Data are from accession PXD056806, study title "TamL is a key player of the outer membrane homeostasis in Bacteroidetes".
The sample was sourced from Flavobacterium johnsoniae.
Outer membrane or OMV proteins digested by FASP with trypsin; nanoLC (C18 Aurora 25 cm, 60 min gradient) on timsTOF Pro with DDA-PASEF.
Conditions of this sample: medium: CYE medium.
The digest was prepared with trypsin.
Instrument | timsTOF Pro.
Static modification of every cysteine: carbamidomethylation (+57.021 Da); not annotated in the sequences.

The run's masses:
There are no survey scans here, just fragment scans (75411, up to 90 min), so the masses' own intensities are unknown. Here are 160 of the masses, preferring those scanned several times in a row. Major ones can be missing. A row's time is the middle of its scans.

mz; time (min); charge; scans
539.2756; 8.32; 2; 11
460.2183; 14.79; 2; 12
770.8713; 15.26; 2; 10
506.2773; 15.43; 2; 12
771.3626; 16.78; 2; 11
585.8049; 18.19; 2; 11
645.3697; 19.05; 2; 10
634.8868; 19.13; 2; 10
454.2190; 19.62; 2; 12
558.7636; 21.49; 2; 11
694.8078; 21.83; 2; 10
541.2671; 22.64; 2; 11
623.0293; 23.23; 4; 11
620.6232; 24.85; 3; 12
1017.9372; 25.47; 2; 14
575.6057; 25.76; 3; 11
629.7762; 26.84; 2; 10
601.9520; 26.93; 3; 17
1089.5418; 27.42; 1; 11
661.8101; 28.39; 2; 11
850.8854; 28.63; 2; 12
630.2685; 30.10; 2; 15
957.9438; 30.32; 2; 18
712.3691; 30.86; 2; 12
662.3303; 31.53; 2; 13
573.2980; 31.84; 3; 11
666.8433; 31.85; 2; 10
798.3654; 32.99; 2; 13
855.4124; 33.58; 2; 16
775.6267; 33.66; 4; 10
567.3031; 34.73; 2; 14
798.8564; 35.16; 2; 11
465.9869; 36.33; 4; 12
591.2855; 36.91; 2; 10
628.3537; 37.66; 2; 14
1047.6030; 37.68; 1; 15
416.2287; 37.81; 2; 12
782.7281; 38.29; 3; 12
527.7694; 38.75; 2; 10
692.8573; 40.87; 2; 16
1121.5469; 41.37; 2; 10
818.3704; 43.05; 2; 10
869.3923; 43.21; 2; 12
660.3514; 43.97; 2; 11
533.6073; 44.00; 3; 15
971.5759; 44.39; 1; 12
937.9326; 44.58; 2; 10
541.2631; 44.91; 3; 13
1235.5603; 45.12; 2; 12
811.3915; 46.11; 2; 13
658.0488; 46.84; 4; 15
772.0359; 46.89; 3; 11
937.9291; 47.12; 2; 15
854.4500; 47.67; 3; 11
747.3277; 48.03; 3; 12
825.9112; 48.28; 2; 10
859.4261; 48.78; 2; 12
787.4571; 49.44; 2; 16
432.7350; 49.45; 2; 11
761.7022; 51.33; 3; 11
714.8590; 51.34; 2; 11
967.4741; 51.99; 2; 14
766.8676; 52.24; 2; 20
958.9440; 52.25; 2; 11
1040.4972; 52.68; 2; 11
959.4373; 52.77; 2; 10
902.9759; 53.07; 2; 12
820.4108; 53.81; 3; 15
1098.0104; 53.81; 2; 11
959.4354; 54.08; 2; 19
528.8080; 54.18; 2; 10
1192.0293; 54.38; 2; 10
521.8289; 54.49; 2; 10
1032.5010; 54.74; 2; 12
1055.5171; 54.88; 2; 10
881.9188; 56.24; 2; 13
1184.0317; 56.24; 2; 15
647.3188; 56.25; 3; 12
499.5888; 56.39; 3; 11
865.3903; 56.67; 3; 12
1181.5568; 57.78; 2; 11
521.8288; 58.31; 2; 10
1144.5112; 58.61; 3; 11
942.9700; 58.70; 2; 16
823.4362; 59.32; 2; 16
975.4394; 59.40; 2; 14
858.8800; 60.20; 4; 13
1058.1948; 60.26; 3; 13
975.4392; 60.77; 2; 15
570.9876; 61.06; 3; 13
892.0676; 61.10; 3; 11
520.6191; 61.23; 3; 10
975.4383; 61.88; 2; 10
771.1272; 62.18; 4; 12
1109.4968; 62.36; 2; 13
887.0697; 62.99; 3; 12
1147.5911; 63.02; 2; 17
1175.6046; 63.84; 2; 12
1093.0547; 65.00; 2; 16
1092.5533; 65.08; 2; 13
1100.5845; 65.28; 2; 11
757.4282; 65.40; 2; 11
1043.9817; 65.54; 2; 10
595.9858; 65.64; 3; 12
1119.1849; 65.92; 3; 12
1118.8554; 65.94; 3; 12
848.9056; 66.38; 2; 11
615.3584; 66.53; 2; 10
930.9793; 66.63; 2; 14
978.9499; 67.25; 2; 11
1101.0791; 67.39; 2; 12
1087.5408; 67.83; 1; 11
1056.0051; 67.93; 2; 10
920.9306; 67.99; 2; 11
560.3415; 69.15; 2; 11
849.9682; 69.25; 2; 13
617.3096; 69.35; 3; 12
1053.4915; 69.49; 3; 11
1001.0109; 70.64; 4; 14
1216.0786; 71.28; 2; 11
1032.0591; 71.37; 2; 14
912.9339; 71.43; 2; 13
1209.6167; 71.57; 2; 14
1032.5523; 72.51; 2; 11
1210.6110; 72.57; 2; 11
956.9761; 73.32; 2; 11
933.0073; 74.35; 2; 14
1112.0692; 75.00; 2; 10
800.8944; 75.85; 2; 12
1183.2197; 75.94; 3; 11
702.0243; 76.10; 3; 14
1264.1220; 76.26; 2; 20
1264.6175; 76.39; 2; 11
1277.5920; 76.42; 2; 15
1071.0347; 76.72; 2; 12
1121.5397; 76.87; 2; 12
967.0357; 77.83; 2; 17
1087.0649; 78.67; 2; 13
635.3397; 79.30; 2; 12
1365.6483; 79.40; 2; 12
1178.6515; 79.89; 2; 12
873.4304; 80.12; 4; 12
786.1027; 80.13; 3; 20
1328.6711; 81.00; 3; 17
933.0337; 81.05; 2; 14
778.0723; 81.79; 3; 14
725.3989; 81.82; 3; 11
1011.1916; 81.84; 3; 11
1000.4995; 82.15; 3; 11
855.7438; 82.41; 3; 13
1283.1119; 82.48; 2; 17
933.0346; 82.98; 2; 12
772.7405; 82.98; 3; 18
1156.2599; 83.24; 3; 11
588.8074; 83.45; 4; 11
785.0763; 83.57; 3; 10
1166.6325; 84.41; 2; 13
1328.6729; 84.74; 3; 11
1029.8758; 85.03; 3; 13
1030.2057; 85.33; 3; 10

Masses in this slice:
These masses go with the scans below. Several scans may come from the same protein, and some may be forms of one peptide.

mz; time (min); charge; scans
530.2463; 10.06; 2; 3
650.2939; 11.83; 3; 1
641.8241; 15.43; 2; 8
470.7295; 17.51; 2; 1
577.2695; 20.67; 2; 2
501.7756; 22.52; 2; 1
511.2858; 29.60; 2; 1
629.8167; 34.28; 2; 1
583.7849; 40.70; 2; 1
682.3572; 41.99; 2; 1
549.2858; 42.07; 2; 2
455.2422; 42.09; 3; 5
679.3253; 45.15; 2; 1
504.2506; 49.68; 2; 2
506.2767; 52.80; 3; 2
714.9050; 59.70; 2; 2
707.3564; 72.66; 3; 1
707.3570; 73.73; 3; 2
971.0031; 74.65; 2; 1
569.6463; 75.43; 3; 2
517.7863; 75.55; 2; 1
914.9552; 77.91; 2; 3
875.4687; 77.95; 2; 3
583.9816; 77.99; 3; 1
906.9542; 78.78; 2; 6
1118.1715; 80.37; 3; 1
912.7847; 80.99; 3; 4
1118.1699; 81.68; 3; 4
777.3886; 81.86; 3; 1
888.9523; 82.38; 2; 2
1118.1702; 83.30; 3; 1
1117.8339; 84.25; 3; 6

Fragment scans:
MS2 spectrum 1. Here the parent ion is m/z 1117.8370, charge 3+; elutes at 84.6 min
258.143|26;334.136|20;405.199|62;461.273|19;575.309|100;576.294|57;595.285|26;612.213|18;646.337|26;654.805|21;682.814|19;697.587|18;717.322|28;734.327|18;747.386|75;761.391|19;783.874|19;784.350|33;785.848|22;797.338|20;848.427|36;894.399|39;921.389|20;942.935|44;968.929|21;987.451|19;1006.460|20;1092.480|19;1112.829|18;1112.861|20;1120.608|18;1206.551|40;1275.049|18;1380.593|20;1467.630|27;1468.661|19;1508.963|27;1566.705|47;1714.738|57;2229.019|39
Best hit: VGYQFNDNWTVGGEFAVSSSNDETTAGIEEK
Reliability: 0.90
Ion assignments: 575.309 [y5]; 747.386 [y7]; 405.199 [y3]; 1714.738 [b15]; 1566.705 [y15]; 1206.551 [y11]; 848.427 [y8]; 1467.630 [y14]; 646.337 [y6]; 258.143 [y2-H2O]; 595.285 [b5]; 1380.593 [y13]; 334.136 [internal GEF]; 921.389 [b8-NH3]; 783.874 [y15^2+]; 734.327 [y14^2+]

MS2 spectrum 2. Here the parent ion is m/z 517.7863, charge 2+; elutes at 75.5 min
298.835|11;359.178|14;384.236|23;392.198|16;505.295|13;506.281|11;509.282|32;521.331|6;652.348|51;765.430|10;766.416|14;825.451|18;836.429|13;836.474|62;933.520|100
Best hit: TPALFINMK
Reliability: 0.99
Ion assignments: 933.520 [y8]; 836.474 [y7]; 652.348 [y5]; 509.282 [precursor-NH3^2+]; 392.198 [y3]; 765.430 [y6]

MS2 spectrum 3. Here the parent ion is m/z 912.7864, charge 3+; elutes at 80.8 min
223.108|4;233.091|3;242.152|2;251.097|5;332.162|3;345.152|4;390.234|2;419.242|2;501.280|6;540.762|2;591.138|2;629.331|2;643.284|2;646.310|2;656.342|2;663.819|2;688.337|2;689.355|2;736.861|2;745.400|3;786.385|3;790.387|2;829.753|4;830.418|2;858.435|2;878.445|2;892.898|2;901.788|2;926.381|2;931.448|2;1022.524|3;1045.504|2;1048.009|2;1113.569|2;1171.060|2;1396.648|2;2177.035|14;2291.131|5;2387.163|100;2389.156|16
Best hit: YSVPLSQTFAVFADMGAGFQTQKDK
Reliability: 0.90
Ion assignments: 2387.163 [y22]; 2177.035 [y20]; 223.108 [a2]; 233.091 [b2-H2O]; 332.162 [b3-H2O]; 1022.524 [y9]; 629.331 [b6-H2O]; 1396.648 [y13]; 858.435 [b8-H2O]; 1045.504 [y19^2+]; 390.234 [y3]

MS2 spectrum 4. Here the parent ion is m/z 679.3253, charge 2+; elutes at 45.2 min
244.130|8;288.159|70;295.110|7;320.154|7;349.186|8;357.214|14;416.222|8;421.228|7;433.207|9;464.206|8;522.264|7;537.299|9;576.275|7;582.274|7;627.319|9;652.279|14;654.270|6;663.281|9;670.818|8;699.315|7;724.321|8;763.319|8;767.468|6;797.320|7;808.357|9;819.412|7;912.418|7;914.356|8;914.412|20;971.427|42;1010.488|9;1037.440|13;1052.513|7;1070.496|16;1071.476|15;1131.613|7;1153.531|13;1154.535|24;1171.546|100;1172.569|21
Best hit: YKGDGMYVGVTPA
Reliability: 0.99
Ion assignments: 1171.546 [b11]; 288.159 [y3]; 971.427 [b9]; 1154.535 [b11-NH3]; 914.412 [b8]; 1070.496 [b10]; 357.214 [internal VGVT]; 652.279 [b6]; 1153.531 [b11-H2O]; 349.186 [b3]; 670.818 [precursor-NH3^2+]; 464.206 [b4]; 797.320 [b7-H2O]; 295.110 [internal MY]; 819.412 [y8-H2O]

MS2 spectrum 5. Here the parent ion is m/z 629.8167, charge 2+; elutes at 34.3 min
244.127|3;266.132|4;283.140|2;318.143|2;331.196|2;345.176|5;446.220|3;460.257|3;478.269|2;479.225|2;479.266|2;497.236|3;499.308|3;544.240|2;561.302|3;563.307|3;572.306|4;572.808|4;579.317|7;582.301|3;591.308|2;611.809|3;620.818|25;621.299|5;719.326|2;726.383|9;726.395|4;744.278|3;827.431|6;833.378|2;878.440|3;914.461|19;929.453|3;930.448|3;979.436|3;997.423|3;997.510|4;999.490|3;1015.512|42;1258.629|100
Best hit: DKTSTFTFSPK
Reliability: 0.99
Ion assignments: 1258.629 [precursor]; 1015.512 [y9]; 620.818 [precursor-H2O^2+]; 914.461 [y8]; 726.383 [y6]; 579.317 [y5]; 827.431 [y7]; 345.176 [b3]; 621.299 [precursor-NH3^2+]; 572.808 [y10^2+ isotope]; 997.510 [y9-H2O]; 572.306 [y10^2+]; 460.257 [y4-H2O]; 497.236 [internal TFTF]; 563.307 [y10-H2O^2+]; 561.302 [y5-H2O]; 244.127 [b2]; 331.196 [y3]; 478.269 [y4]

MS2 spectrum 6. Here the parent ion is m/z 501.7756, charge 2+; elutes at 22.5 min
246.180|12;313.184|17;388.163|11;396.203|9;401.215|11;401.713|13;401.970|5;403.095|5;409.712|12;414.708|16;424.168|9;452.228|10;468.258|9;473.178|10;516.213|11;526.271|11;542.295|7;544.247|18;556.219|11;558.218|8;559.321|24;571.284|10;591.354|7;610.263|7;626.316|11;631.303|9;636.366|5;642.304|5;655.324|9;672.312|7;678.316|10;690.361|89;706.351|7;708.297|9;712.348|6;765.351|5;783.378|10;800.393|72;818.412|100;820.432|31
Best hit: ALQMQNAVK
Reliability: 0.98
Ion assignments: 818.412 [y7]; 690.361 [y6]; 559.321 [y5]; 313.184 [b3]; 409.712 [y7^2+]; 246.180 [y2]; 388.163 [internal QMQ]; 542.295 [y5-NH3]

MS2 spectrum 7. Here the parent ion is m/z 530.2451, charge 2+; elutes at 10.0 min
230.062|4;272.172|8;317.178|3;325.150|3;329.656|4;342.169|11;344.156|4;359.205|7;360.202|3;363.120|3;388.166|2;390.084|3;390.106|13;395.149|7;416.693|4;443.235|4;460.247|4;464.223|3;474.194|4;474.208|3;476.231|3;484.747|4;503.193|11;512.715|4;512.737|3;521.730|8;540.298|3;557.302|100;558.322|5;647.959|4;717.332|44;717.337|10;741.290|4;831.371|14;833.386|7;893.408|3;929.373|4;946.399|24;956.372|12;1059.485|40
Best hit: unknown

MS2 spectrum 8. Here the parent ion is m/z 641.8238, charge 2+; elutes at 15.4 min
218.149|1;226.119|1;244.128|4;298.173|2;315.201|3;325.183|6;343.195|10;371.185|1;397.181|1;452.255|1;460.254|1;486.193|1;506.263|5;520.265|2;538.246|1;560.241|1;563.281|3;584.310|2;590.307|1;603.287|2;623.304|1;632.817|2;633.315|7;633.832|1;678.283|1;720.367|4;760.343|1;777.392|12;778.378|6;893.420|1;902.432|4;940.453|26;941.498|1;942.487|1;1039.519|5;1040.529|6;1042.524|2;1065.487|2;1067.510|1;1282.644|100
Best hit: DKVYGPGNAYAK
Reliability: 0.99
Ion assignments: 1282.644 [precursor]; 940.453 [y9]; 777.392 [y8]; 343.195 [b3]; 633.315 [precursor-NH3^2+]; 325.183 [b3-H2O]; 506.263 [b4]; 1039.519 [y10]; 902.432 [b9]; 720.367 [y7]; 244.128 [b2]; 563.281 [b5]; 315.201 [a3]; 584.310 [y11^2+]; 520.265 [y10^2+]; 1065.487 [b10]; 632.817 [precursor-H2O^2+]; 218.149 [y2]; 226.119 [b2-H2O]; 623.304 [y6]; 452.255 [y4]

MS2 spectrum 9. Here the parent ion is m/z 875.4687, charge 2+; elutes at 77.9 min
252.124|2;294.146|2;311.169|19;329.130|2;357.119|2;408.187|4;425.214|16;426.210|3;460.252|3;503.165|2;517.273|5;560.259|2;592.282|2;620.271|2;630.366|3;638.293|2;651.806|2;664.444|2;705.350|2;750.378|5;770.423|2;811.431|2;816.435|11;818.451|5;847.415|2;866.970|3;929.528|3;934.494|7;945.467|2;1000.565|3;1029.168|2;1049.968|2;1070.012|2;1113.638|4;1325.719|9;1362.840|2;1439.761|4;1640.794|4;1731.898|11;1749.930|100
Best hit: NPVNPDLALWLGGVER
Reliability: 0.99
Ion assignments: 1749.930 [precursor]; 311.169 [b3]; 425.214 [b4]; 816.435 [y7]; 1325.719 [y12]; 934.494 [b9]; 517.273 [y5]; 750.378 [b7]; 818.451 [y15^2+]; 408.187 [b4-NH3]; 1113.638 [y10]; 1439.761 [y13]; 630.366 [y6]; 929.528 [y8]; 1000.565 [y9]; 460.252 [y4]; 866.970 [precursor-NH3^2+]; 294.146 [b3-NH3]; 620.271 [b6-NH3]

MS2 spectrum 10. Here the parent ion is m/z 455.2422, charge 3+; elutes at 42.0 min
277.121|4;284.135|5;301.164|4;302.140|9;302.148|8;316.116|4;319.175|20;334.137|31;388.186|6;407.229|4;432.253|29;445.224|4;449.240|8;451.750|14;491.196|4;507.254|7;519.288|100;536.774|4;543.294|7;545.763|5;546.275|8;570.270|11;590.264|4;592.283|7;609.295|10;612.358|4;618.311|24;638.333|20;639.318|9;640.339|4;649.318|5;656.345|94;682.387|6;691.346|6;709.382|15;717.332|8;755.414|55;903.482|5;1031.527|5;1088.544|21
Best hit: KFGEFVHSLSGR
Reliability: 0.99
Ion assignments: 519.288 [y5]; 656.345 [y6]; 755.414 [y7]; 334.137 [internal FGE]; 432.253 [y4]; 618.311 [y11^2+]; 1088.544 [y10]; 319.175 [y3]; 638.333 [y6-H2O]; 451.750 [y8^2+]; 609.295 [b5]; 639.318 [y6-NH3]; 302.148 [y3-NH3]; 449.240 [precursor-H2O^3+]; 507.254 [y9-H2O^2+]; 592.283 [b5-NH3]; 691.346 [b6-NH3]; 1031.527 [y9]; 301.164 [y3-H2O]

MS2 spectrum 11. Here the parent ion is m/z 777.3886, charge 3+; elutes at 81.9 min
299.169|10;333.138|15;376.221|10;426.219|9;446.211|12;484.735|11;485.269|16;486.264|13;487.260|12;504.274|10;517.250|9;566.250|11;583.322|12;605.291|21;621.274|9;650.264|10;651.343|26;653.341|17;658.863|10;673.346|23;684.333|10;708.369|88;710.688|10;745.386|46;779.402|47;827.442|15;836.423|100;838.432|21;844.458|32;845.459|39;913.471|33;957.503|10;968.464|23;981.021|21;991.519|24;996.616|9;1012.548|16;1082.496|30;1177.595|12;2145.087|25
Best hit: SVPLSQTFAVFADMGAGFQTQK
Reliability: 0.90
Ion assignments: 836.423 [y8]; 708.369 [y6]; 779.402 [y7]; 913.471 [b9-H2O]; 1082.496 [y10]; 651.343 [y5]; 1012.548 [b10-H2O]; 486.264 [y4-H2O]; 487.260 [y4-NH3]; 376.221 [y3]; 504.274 [y4]

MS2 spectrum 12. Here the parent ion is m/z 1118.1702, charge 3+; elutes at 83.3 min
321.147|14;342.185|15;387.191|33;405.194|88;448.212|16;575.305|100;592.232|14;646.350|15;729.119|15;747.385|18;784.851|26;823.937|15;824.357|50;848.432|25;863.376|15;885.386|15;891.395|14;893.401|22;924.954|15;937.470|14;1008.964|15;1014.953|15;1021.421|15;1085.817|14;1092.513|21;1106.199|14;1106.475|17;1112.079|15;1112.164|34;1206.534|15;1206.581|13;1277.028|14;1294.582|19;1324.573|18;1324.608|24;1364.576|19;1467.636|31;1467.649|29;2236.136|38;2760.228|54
Best hit: VGYQFNDNWTVGGEFAVSSSNDETTAGIEEK picked at isotope +1
Reliability: 0.90
Ion assignments: 575.305 [y5]; 405.194 [y3]; 824.357 [b7]; 1112.164 [precursor-NH3^3+]; 387.191 [y3-H2O]; 1467.649 [y14]; 848.432 [y8]; 1324.608 [b11]; 1092.513 [y10]; 1364.576 [b12-NH3]; 747.385 [y7]; 1106.475 [b9-H2O]; 448.212 [b4]; 646.350 [y6]; 1206.534 [y11]

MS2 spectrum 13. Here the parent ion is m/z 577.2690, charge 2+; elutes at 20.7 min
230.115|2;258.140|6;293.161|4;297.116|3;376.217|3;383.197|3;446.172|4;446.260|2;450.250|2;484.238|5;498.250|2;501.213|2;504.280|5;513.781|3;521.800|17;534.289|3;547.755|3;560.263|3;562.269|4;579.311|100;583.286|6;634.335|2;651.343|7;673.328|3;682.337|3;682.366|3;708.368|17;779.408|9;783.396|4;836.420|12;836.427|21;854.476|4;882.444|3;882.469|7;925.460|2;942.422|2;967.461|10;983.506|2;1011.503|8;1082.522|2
Relative to scan 11, the neutral mass is about 1176.62 Da lighter. Shared peaks include that scan's y3, y4, y5, y6, y7 and y8.
Best hit: ADMGAGFQTQK
Reliability: 0.99
Ion assignments: 836.427 [y8]; 708.368 [y6]; 967.461 [y9]; 779.408 [y7]; 651.343 [y5]; 258.140 [y2-NH3]; 484.238 [y9^2+]; 504.280 [y4]; 446.172 [b5]; 376.217 [y3]

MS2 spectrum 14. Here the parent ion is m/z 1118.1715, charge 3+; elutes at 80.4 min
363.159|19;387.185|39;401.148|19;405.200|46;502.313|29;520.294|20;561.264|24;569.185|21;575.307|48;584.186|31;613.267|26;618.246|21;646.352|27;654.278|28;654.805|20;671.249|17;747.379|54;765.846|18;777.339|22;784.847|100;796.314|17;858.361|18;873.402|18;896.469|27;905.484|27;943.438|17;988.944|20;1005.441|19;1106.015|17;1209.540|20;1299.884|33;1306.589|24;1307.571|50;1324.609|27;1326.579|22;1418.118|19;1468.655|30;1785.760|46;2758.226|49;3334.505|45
Best hit: VGYQFNDNWTVGGEFAVSSSNDETTAGIEEK picked at isotope +1
Reliability: 0.30
Next best: VGYQFNDNWTVGGEFAVSSSN(+0.98)DETTAGIEEK (0.20)
Ion assignments for the leading candidate: 747.379 [y7]; 1307.571 [b11-NH3]; 575.307 [y5]; 405.200 [y3]; 1785.760 [b16]; 387.185 [y3-H2O]; 646.352 [y6]; 1324.609 [b11]; 1306.589 [b11-H2O]; 1005.441 [y20-H2O^2+]; 1106.015 [y22-NH3^2+]

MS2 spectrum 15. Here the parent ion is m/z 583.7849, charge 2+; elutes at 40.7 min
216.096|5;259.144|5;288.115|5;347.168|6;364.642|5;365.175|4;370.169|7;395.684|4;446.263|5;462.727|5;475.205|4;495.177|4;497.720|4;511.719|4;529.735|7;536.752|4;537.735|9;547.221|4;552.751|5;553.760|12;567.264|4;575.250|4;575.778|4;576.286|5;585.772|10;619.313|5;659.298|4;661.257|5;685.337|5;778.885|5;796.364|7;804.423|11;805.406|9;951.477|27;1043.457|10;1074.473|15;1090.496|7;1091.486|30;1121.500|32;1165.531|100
Best hit: SQFGSDVLEGK
Reliability: 0.90
Ion assignments: 951.477 [y9]; 804.423 [y8]; 216.096 [b2]; 446.263 [y4]

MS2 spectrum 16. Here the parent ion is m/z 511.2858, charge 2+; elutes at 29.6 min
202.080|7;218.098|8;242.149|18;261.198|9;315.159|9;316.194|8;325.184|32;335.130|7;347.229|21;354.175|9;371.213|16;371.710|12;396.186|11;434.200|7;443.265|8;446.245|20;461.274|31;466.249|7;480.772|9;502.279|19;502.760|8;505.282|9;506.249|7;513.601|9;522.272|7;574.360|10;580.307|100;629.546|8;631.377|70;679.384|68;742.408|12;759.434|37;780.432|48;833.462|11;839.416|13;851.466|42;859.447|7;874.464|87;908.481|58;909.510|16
Best hit: LGATVGYNVK
Reliability: 0.99
Ion assignments: 580.307 [y5]; 679.384 [y6]; 908.481 [y9]; 780.432 [y7]; 851.466 [y8]; 325.184 [b4-H2O]; 502.279 [precursor-H2O^2+]; 242.149 [b3]; 833.462 [y8-H2O]
Apparently also in the isolation window: FDQGINSIK, charge 2, m/z 511.27; its peaks: 347.229 [y3]; 461.274 [y4]; 574.360 [y5]; 631.377 [y6]; 759.434 [y7]; 874.464 [y8]

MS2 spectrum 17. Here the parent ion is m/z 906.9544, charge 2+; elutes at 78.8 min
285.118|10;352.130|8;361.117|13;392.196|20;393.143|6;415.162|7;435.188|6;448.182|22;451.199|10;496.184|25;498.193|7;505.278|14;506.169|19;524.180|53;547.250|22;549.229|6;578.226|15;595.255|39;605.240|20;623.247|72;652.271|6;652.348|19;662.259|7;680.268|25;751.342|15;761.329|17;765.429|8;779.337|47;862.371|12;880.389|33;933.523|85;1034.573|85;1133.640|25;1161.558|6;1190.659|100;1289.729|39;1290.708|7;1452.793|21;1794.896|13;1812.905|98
Against scan 2, the neutral mass is about 778.34 Da heavier. Recurring here: that scan's y3, y5, y6 and y8.
Best hit: GDGMYVGVTPALFINMK
Reliability: 0.99
Ion assignments: 1190.659 [y11]; 1812.905 [precursor]; 933.523 [y8]; 1034.573 [y9]; 623.247 [b6]; 524.180 [b5]; 779.337 [b8]; 595.255 [a6]; 1289.729 [y12]; 880.389 [b9]; 1133.640 [y10]; 496.184 [a5]; 680.268 [b7]; 1452.793 [y13]; 605.240 [b6-H2O]; 392.196 [y3]; 652.348 [y5]; 506.169 [b5-H2O]; 761.329 [b8-H2O]; 751.342 [a8]; 505.278 [y4]; 361.117 [b4]; 862.371 [b9-H2O]; 451.199 [internal GMYV]; 765.429 [y6]; 352.130 [internal GMY]; 662.259 [b7-H2O]; 1161.558 [b12]; 652.271 [a7]

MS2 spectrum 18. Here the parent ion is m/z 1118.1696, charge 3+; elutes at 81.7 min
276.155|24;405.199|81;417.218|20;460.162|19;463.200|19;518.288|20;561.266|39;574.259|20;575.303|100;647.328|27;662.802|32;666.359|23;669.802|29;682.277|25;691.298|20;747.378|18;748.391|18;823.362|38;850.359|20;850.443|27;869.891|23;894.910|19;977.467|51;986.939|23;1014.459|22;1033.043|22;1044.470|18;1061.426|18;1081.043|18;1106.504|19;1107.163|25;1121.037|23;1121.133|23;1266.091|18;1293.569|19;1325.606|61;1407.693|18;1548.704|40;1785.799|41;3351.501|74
Best hit: VGYQFNDNWTVGGEFAVSSSNDETTAGIEEK picked at isotope +1
Reliability: 0.80
Ion assignments: 575.303 [y5]; 405.199 [y3]; 3351.501 [precursor]; 977.467 [y9]; 1785.799 [b16]; 1548.704 [y15-H2O]; 276.155 [y2]; 1014.459 [y20^2+]; 518.288 [y4]; 1293.569 [y12]; 747.378 [y7]

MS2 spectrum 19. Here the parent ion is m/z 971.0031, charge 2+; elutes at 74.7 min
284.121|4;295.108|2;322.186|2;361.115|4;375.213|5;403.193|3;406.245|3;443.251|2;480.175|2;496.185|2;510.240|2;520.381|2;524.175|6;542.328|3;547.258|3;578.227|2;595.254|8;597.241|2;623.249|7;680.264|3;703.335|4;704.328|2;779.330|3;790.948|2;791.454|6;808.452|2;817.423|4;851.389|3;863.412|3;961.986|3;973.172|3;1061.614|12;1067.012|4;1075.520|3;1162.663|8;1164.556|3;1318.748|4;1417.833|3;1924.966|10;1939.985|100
Compared with scan 17, the neutral mass is about 128.10 Da heavier. Shared peaks include that scan's b4, b5, b6, b7 and b8. Moved by the same mass: scan 17's y8 to 1061.614 (y9 here), y9 to 1162.663 (y10 here), y11 to 1318.748 (y12 here), y12 to 1417.833 (y13 here).
Best hit: GDGMYVGVTPALFINMKK
Reliability: 0.90
Ion assignments: 1061.614 [y9]; 1162.663 [y10]; 595.254 [a6]; 623.249 [b6]; 524.175 [b5]; 361.115 [b4]; 1318.748 [y12]; 779.330 [b8]; 406.245 [y3]; 542.328 [internal PALFI]; 680.264 [b7]; 1417.833 [y13]; 961.986 [precursor-H2O^2+]; 496.185 [a5]; 790.948 [y14^2+]

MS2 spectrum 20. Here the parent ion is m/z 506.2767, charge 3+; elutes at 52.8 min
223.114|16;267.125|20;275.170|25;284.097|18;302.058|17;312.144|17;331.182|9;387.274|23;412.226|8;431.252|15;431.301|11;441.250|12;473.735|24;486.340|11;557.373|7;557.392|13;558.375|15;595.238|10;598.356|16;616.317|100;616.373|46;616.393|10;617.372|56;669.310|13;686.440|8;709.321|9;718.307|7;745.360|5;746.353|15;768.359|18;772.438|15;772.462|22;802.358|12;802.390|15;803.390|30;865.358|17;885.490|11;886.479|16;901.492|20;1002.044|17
Best hit: TRPGGFEGVGEIGLK
Reliability: 0.90
Ion assignments: 616.317 [b6]; 616.373 [y6]; 772.462 [y8]; 901.492 [y9]; 598.356 [y6-H2O]; 802.390 [b8]; 412.226 [b4]; 745.360 [b7]

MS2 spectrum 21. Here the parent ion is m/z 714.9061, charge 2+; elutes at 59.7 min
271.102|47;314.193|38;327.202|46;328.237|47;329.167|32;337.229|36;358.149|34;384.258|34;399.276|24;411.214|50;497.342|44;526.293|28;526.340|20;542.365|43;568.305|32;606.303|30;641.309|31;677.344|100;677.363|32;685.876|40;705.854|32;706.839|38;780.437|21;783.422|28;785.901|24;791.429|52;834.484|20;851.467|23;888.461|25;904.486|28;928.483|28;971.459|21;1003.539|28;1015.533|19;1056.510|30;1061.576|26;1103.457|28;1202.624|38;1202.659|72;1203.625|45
Best hit: LLGAAVNIASSADVK
Reliability: 0.90
Ion assignments: 677.344 [y7]; 1203.625 [y13 isotope]; 1202.624 [y13]; 337.229 [b4-H2O]; 606.303 [y6]; 904.486 [y9]; 1003.539 [y10]

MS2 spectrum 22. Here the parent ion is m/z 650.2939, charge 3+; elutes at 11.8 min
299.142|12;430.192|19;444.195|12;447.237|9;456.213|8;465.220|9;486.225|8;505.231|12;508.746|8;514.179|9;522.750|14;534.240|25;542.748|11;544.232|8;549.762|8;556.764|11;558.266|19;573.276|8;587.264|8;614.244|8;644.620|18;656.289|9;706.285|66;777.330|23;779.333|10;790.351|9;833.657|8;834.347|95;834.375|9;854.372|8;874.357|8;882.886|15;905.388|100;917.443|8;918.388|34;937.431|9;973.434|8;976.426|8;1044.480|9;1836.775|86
Best hit: IADADKEETAAGAGDEEEK
Reliability: 0.99
Ion assignments: 905.388 [y9]; 834.347 [y8]; 706.285 [y6]; 918.388 [y18^2+]; 534.240 [y4]; 777.330 [y7]; 430.192 [internal DADK]; 558.266 [b11^2+]; 644.620 [precursor-NH3^3+]; 882.886 [y17^2+]; 522.750 [b10^2+]; 299.142 [b6-NH3^2+]; 444.195 [y9-H2O^2+]; 1044.480 [b10]; 486.225 [b5]; 549.762 [b11-NH3^2+]; 874.357 [y17-NH3^2+]; 973.434 [b9]; 976.426 [y10]

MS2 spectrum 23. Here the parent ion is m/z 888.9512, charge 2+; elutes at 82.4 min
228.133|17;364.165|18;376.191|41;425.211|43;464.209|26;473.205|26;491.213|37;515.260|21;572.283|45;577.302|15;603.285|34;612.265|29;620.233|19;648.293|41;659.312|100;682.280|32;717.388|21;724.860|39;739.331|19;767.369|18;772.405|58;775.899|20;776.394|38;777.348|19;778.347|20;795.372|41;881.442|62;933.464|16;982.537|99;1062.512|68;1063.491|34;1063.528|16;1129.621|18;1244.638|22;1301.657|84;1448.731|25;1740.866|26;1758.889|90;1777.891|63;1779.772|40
Best hit: LNTFGDFPLLSFYSR
Reliability: 0.99
Ion assignments: 659.312 [y5]; 982.537 [y8]; 1301.657 [y11]; 772.405 [y6]; 572.283 [y4]; 425.211 [y3]; 795.372 [b7]; 648.293 [b6]; 724.860 [y12^2+]; 1448.731 [y12]; 1244.638 [y10]; 515.260 [b5-H2O]; 778.347 [b7-NH3]; 777.348 [b7-H2O]; 767.369 [a7]; 1129.621 [y9]; 228.133 [b2]

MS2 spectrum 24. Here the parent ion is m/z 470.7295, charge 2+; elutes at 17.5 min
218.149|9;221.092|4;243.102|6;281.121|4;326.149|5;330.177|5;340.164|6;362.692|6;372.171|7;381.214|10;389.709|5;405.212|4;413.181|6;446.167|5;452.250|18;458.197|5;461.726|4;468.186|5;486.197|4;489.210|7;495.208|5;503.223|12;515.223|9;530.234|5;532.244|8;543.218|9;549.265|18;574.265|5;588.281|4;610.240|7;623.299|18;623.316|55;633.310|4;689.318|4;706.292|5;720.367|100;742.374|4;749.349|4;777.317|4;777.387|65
Relative to scan 8, this peptide measures about 342.19 Da lighter. Shared peaks include that scan's y2, y4, y6, y7 and y8. Moved by the same mass: scan 8's b5 to 221.092 (b2 here).
Best hit: YGPGNAYAK
Reliability: 0.99
Ion assignments: 720.367 [y7]; 777.387 [y8]; 623.316 [y6]; 452.250 [y4]; 549.265 [y5-NH3]; 503.223 [internal PGNAY]; 381.214 [y3]; 218.149 [y2]; 543.218 [b6-NH3]; 489.210 [b5]; 340.164 [internal PGNA]; 574.265 [internal PGNAYA]; 221.092 [b2]; 461.726 [precursor-H2O^2+]; 777.317 [b8-NH3]

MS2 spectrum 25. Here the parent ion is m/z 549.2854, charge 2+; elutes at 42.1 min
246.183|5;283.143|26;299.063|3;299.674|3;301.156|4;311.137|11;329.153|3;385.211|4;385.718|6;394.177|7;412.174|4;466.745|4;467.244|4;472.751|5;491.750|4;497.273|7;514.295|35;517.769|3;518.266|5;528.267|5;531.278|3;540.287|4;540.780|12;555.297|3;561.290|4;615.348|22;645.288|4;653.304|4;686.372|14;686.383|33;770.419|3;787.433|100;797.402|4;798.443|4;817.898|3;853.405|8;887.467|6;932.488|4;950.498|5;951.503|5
Best hit: FYTATPEIR
Reliability: 0.99
Ion assignments: 787.433 [y7]; 514.295 [y4]; 686.383 [y6]; 283.143 [a2]; 615.348 [y5]; 540.780 [precursor-NH3^2+]; 311.137 [b2]; 497.273 [y4-NH3]; 394.177 [b3-H2O]; 951.503 [y8 isotope]; 950.498 [y8]; 467.244 [y8-NH3^2+]; 932.488 [y8-H2O]; 385.211 [y7-H2O^2+]; 540.287 [precursor-H2O^2+]; 466.745 [y8-H2O^2+]

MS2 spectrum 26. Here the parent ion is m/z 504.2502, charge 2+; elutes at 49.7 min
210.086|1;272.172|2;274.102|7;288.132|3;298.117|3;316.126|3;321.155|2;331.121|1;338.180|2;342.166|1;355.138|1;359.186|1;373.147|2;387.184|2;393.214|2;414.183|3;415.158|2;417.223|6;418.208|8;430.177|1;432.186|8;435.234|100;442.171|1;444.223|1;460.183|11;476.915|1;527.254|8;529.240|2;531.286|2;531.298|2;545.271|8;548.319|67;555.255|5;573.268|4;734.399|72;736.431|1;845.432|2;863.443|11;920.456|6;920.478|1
Best hit: SGEWLPYR
Reliability: 0.99
Ion assignments: 435.234 [y3]; 734.399 [y5]; 548.319 [y4]; 863.443 [y6]; 460.183 [b4]; 545.271 [a5]; 418.208 [y3-NH3]; 432.186 [a4]; 274.102 [b3]; 417.223 [y3-H2O]; 920.456 [y7]; 555.255 [b5-H2O]; 573.268 [b5]; 845.432 [y6-H2O]; 321.155 [y2-NH3]; 531.298 [y4-NH3]; 338.180 [y2]; 442.171 [b4-H2O]; 359.186 [y5-NH3^2+]

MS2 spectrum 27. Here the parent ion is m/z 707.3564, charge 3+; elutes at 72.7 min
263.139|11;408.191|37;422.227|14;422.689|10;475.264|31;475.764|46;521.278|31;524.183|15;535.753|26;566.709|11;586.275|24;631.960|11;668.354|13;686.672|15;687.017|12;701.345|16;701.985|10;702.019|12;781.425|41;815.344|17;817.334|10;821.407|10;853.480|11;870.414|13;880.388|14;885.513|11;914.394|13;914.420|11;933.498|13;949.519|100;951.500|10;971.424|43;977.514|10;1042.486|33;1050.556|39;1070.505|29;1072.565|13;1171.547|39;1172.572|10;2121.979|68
Relative to scan 4, the neutral mass is about 762.41 Da heavier. The peaks in common include that scan's b8, b9, b10 and b11. Shifted by that mass: scan 4's y3 to 1050.556 (y9 here).
Best hit: YKGDGMYVGVTPALFINM(+15.99)K
Reliability: 0.99
Ion assignments: 949.519 [y8]; 971.424 [b9]; 781.425 [y6]; 1171.547 [b11]; 1050.556 [y9]; 408.191 [y3]; 475.264 [y8^2+]; 521.278 [y4]; 1070.505 [b10]; 535.753 [b10^2+]; 586.275 [b11^2+]; 815.344 [b7]; 701.345 [precursor-H2O^3+]; 668.354 [y5]; 914.420 [b8]; 263.139 [internal YV]

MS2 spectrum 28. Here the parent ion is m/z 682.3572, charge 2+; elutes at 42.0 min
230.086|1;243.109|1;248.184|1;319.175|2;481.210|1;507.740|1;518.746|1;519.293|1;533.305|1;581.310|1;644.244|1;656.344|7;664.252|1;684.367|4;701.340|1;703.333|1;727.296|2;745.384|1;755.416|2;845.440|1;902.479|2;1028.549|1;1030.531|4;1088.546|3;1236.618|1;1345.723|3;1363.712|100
The same neutral mass as scan 10, at another charge and at about the same time. Shared peaks include that scan's y3, y5, y6, y7 and y10.
Best hit: KFGEFVHSLSGR
Reliability: 0.90
Ion assignments: 1363.712 [precursor]; 656.344 [y6]; 1088.546 [y10]; 755.416 [y7]; 902.479 [y8]; 319.175 [y3]; 845.440 [b7]; 519.293 [y5]

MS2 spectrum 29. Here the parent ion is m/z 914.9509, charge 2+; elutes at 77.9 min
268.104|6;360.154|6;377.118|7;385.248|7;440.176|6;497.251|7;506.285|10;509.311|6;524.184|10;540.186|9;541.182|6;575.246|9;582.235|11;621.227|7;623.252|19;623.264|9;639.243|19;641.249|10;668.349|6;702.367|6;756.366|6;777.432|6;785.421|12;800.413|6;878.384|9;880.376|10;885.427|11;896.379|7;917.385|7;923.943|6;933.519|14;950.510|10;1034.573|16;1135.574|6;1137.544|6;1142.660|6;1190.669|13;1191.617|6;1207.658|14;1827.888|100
Relative to scan 17, this peptide measures about 15.99 Da heavier. Recurring here: that scan's y8, y9 and y11. Moved by the same mass: that scan's b4 to 377.118, b5 to 540.186, b6 to 639.243, b9 to 896.379.
Best hit: GDGM(+15.99)YVGVTPALFINMK
Reliability: 0.90
Ion assignments: 639.243 [b6]; 1034.573 [y9]; 933.519 [y8]; 1190.669 [y11]; 540.186 [b5]; 575.246 [b6-CH4SO]; 878.384 [b9-H2O]; 896.379 [b9]; 377.118 [b4]; 621.227 [b6-H2O]; 800.413 [y14^2+]

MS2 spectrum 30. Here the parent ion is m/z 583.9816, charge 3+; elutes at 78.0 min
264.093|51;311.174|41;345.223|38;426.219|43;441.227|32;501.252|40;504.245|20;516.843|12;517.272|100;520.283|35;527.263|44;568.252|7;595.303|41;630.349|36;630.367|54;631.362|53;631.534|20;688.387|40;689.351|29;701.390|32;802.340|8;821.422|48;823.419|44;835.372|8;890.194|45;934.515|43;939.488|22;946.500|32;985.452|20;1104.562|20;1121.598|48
Same neutral mass as scan 9, at another charge and at about the same time. The peaks in common include that scan's b3, b9 and y5.
Best hit: NPVNPDLALWLGGVER
Reliability: 0.90
Ion assignments: 517.272 [y5]; 821.422 [b8]; 934.515 [b9]; 311.174 [b3]; 630.349 [y6]

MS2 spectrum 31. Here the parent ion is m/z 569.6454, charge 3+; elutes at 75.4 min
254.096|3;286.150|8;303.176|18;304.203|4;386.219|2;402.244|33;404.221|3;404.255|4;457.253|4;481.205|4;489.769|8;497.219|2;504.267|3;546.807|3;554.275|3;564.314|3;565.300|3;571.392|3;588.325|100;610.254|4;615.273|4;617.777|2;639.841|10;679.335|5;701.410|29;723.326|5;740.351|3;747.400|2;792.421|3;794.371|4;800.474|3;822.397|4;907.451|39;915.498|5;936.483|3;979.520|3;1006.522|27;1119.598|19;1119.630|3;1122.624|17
Best hit: LALEHDIDVLWVGAR
Reliability: 0.99
Ion assignments: 588.325 [y5]; 907.451 [b8]; 402.244 [y4]; 701.410 [y6]; 1006.522 [b9]; 1119.598 [b10]; 303.176 [y3]; 286.150 [y3-NH3]; 915.498 [y8]; 679.335 [b6]; 481.205 [internal HDID]; 564.314 [b5]; 792.421 [b7]; 800.474 [y7]

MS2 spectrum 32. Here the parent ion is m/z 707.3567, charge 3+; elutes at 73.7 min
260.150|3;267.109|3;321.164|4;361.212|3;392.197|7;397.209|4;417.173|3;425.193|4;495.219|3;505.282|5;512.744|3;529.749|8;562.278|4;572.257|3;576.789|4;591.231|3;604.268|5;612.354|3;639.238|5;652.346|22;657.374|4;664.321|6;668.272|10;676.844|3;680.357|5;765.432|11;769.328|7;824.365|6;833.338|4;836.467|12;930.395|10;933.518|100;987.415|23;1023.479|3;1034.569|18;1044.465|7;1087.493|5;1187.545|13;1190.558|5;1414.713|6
Compared with scan 29, the neutral mass is about 291.16 Da heavier. The peaks in common include scan 29's y8 and y9. Moved by the same mass: that scan's b4 to 668.272 (b6 here), b6 to 930.395 (b8 here), b9 to 1187.545 (b11 here).
Best hit: YKGDGM(+15.99)YVGVTPALFINMK
Reliability: 0.99
Ion assignments: 933.518 [y8]; 987.415 [b9]; 652.346 [y5]; 1034.569 [y9]; 1187.545 [b11]; 836.467 [y7]; 765.432 [y6]; 668.272 [b6]; 930.395 [b8]; 392.197 [y3]; 505.282 [y4]; 604.268 [b6-CH4SO]

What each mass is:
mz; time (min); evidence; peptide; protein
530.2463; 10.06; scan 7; no label; -
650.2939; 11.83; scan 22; IADADKEETAAGAGDEEEK; Sodium/hydrogen exchanger (A5FD70)
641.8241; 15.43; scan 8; DKVYGPGNAYAK; Outer membrane protein beta-barrel domain-containing protein (O30488)
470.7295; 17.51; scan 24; YGPGNAYAK; Outer membrane protein beta-barrel domain-containing protein (O30488)
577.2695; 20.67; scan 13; ADMGAGFQTQK; Outer membrane protein beta-barrel domain-containing protein (O30488)
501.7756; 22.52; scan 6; ALQMQNAVK; Endonuclease/exonuclease/phosphatase (A5FNW0)
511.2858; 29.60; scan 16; LGATVGYNVK; DUF3575 domain-containing protein (A5FEB5)
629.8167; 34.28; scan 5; DKTSTFTFSPK; Outer membrane protein beta-barrel domain-containing protein (O30488)
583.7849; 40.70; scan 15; SQFGSDVLEGK; Leucine dehydrogenase (A0A1M5PV76)
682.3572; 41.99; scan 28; KFGEFVHSLSGR; Leucine dehydrogenase (A0A1M5PV76)
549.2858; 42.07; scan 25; FYTATPEIR; DUF3575 domain-containing protein (A5FEB5)
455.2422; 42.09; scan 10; KFGEFVHSLSGR; Leucine dehydrogenase (A0A1M5PV76)
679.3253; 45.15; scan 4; YKGDGMYVGVTPA; Outer membrane protein beta-barrel domain-containing protein (O30488)
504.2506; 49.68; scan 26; SGEWLPYR; DUF3575 domain-containing protein (A5FEB5)
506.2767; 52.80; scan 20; TRPGGFEGVGEIGLK; chorismate mutase (A5FML3)
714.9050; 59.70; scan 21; LLGAAVNIASSADVK; Sodium/hydrogen exchanger (A5FD70)
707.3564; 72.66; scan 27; YKGDGMYVGVTPALFINM(+15.99)K; Outer membrane protein beta-barrel domain-containing protein (O30488)
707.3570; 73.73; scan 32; YKGDGM(+15.99)YVGVTPALFINMK; Outer membrane protein beta-barrel domain-containing protein (O30488)
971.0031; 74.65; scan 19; GDGMYVGVTPALFINMKK; Outer membrane protein beta-barrel domain-containing protein (O30488)
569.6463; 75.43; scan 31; LALEHDIDVLWVGAR; chorismate mutase (A5FML3)
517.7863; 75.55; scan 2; TPALFINMK; Outer membrane protein beta-barrel domain-containing protein (O30488)
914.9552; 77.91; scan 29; GDGM(+15.99)YVGVTPALFINMK; Outer membrane protein beta-barrel domain-containing protein (O30488)
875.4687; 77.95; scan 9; NPVNPDLALWLGGVER; chorismate mutase (A5FML3)
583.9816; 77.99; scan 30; NPVNPDLALWLGGVER; chorismate mutase (A5FML3)
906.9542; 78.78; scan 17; GDGMYVGVTPALFINMK; Outer membrane protein beta-barrel domain-containing protein (O30488)
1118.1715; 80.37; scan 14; VGYQFNDNWTVGGEFAVSSSNDETTAGIEEK picked at isotope +1 (only a guess); Outer membrane protein beta-barrel domain-containing protein (O30488), if the peptide is right
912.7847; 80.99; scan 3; YSVPLSQTFAVFADMGAGFQTQKDK; Outer membrane protein beta-barrel domain-containing protein (O30488)
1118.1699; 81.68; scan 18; VGYQFNDNWTVGGEFAVSSSNDETTAGIEEK picked at isotope +1 (uncertain); Outer membrane protein beta-barrel domain-containing protein (O30488), if the peptide is right
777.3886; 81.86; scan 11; SVPLSQTFAVFADMGAGFQTQK; Outer membrane protein beta-barrel domain-containing protein (O30488)
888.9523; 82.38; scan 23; LNTFGDFPLLSFYSR; Endonuclease/exonuclease/phosphatase (A5FNW0)
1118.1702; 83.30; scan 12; VGYQFNDNWTVGGEFAVSSSNDETTAGIEEK picked at isotope +1; Outer membrane protein beta-barrel domain-containing protein (O30488)
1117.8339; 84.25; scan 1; VGYQFNDNWTVGGEFAVSSSNDETTAGIEEK; Outer membrane protein beta-barrel domain-containing protein (O30488)

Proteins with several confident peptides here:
- Scans 1, 2, 3, 4, 5, 8, 11, 12, 13, 17, 19, 24, 27, 29 and 32: 12 peptides of Outer membrane protein beta-barrel domain-containing protein (SAMN05444388_101417, O30488). These scans cover residues 43-84 and 96-150 of its 194 residues. Scans 14 and 18 may belong here too.
- Scans 6 and 23: 2 peptides of Endonuclease/exonuclease/phosphatase (Fjoh_0074, A5FNW0). These scans cover residues 524-538 and 759-767 of its 1133 residues.
- Scans 9, 20, 30 and 31: 3 peptides of chorismate mutase (Fjoh_0514, A5FML3). These scans cover residues 58-72, 97-111 and 137-152 of its 360 residues.
- Scans 10, 15 and 28: 2 peptides of Leucine dehydrogenase (SAMN05444388_10660, A0A1M5PV76). These scans cover residues 137-148 and 203-213 of its 393 residues.
- Scans 16, 25 and 26: 3 peptides of DUF3575 domain-containing protein (Fjoh_3440, A5FEB5). These scans cover residues 68-76, 118-127 and 168-175 of its 184 residues.
- Scans 21 and 22: 2 peptides of Sodium/hydrogen exchanger (Fjoh_3830, A5FD70). These scans cover residues 403-421 and 472-486 of its 706 residues.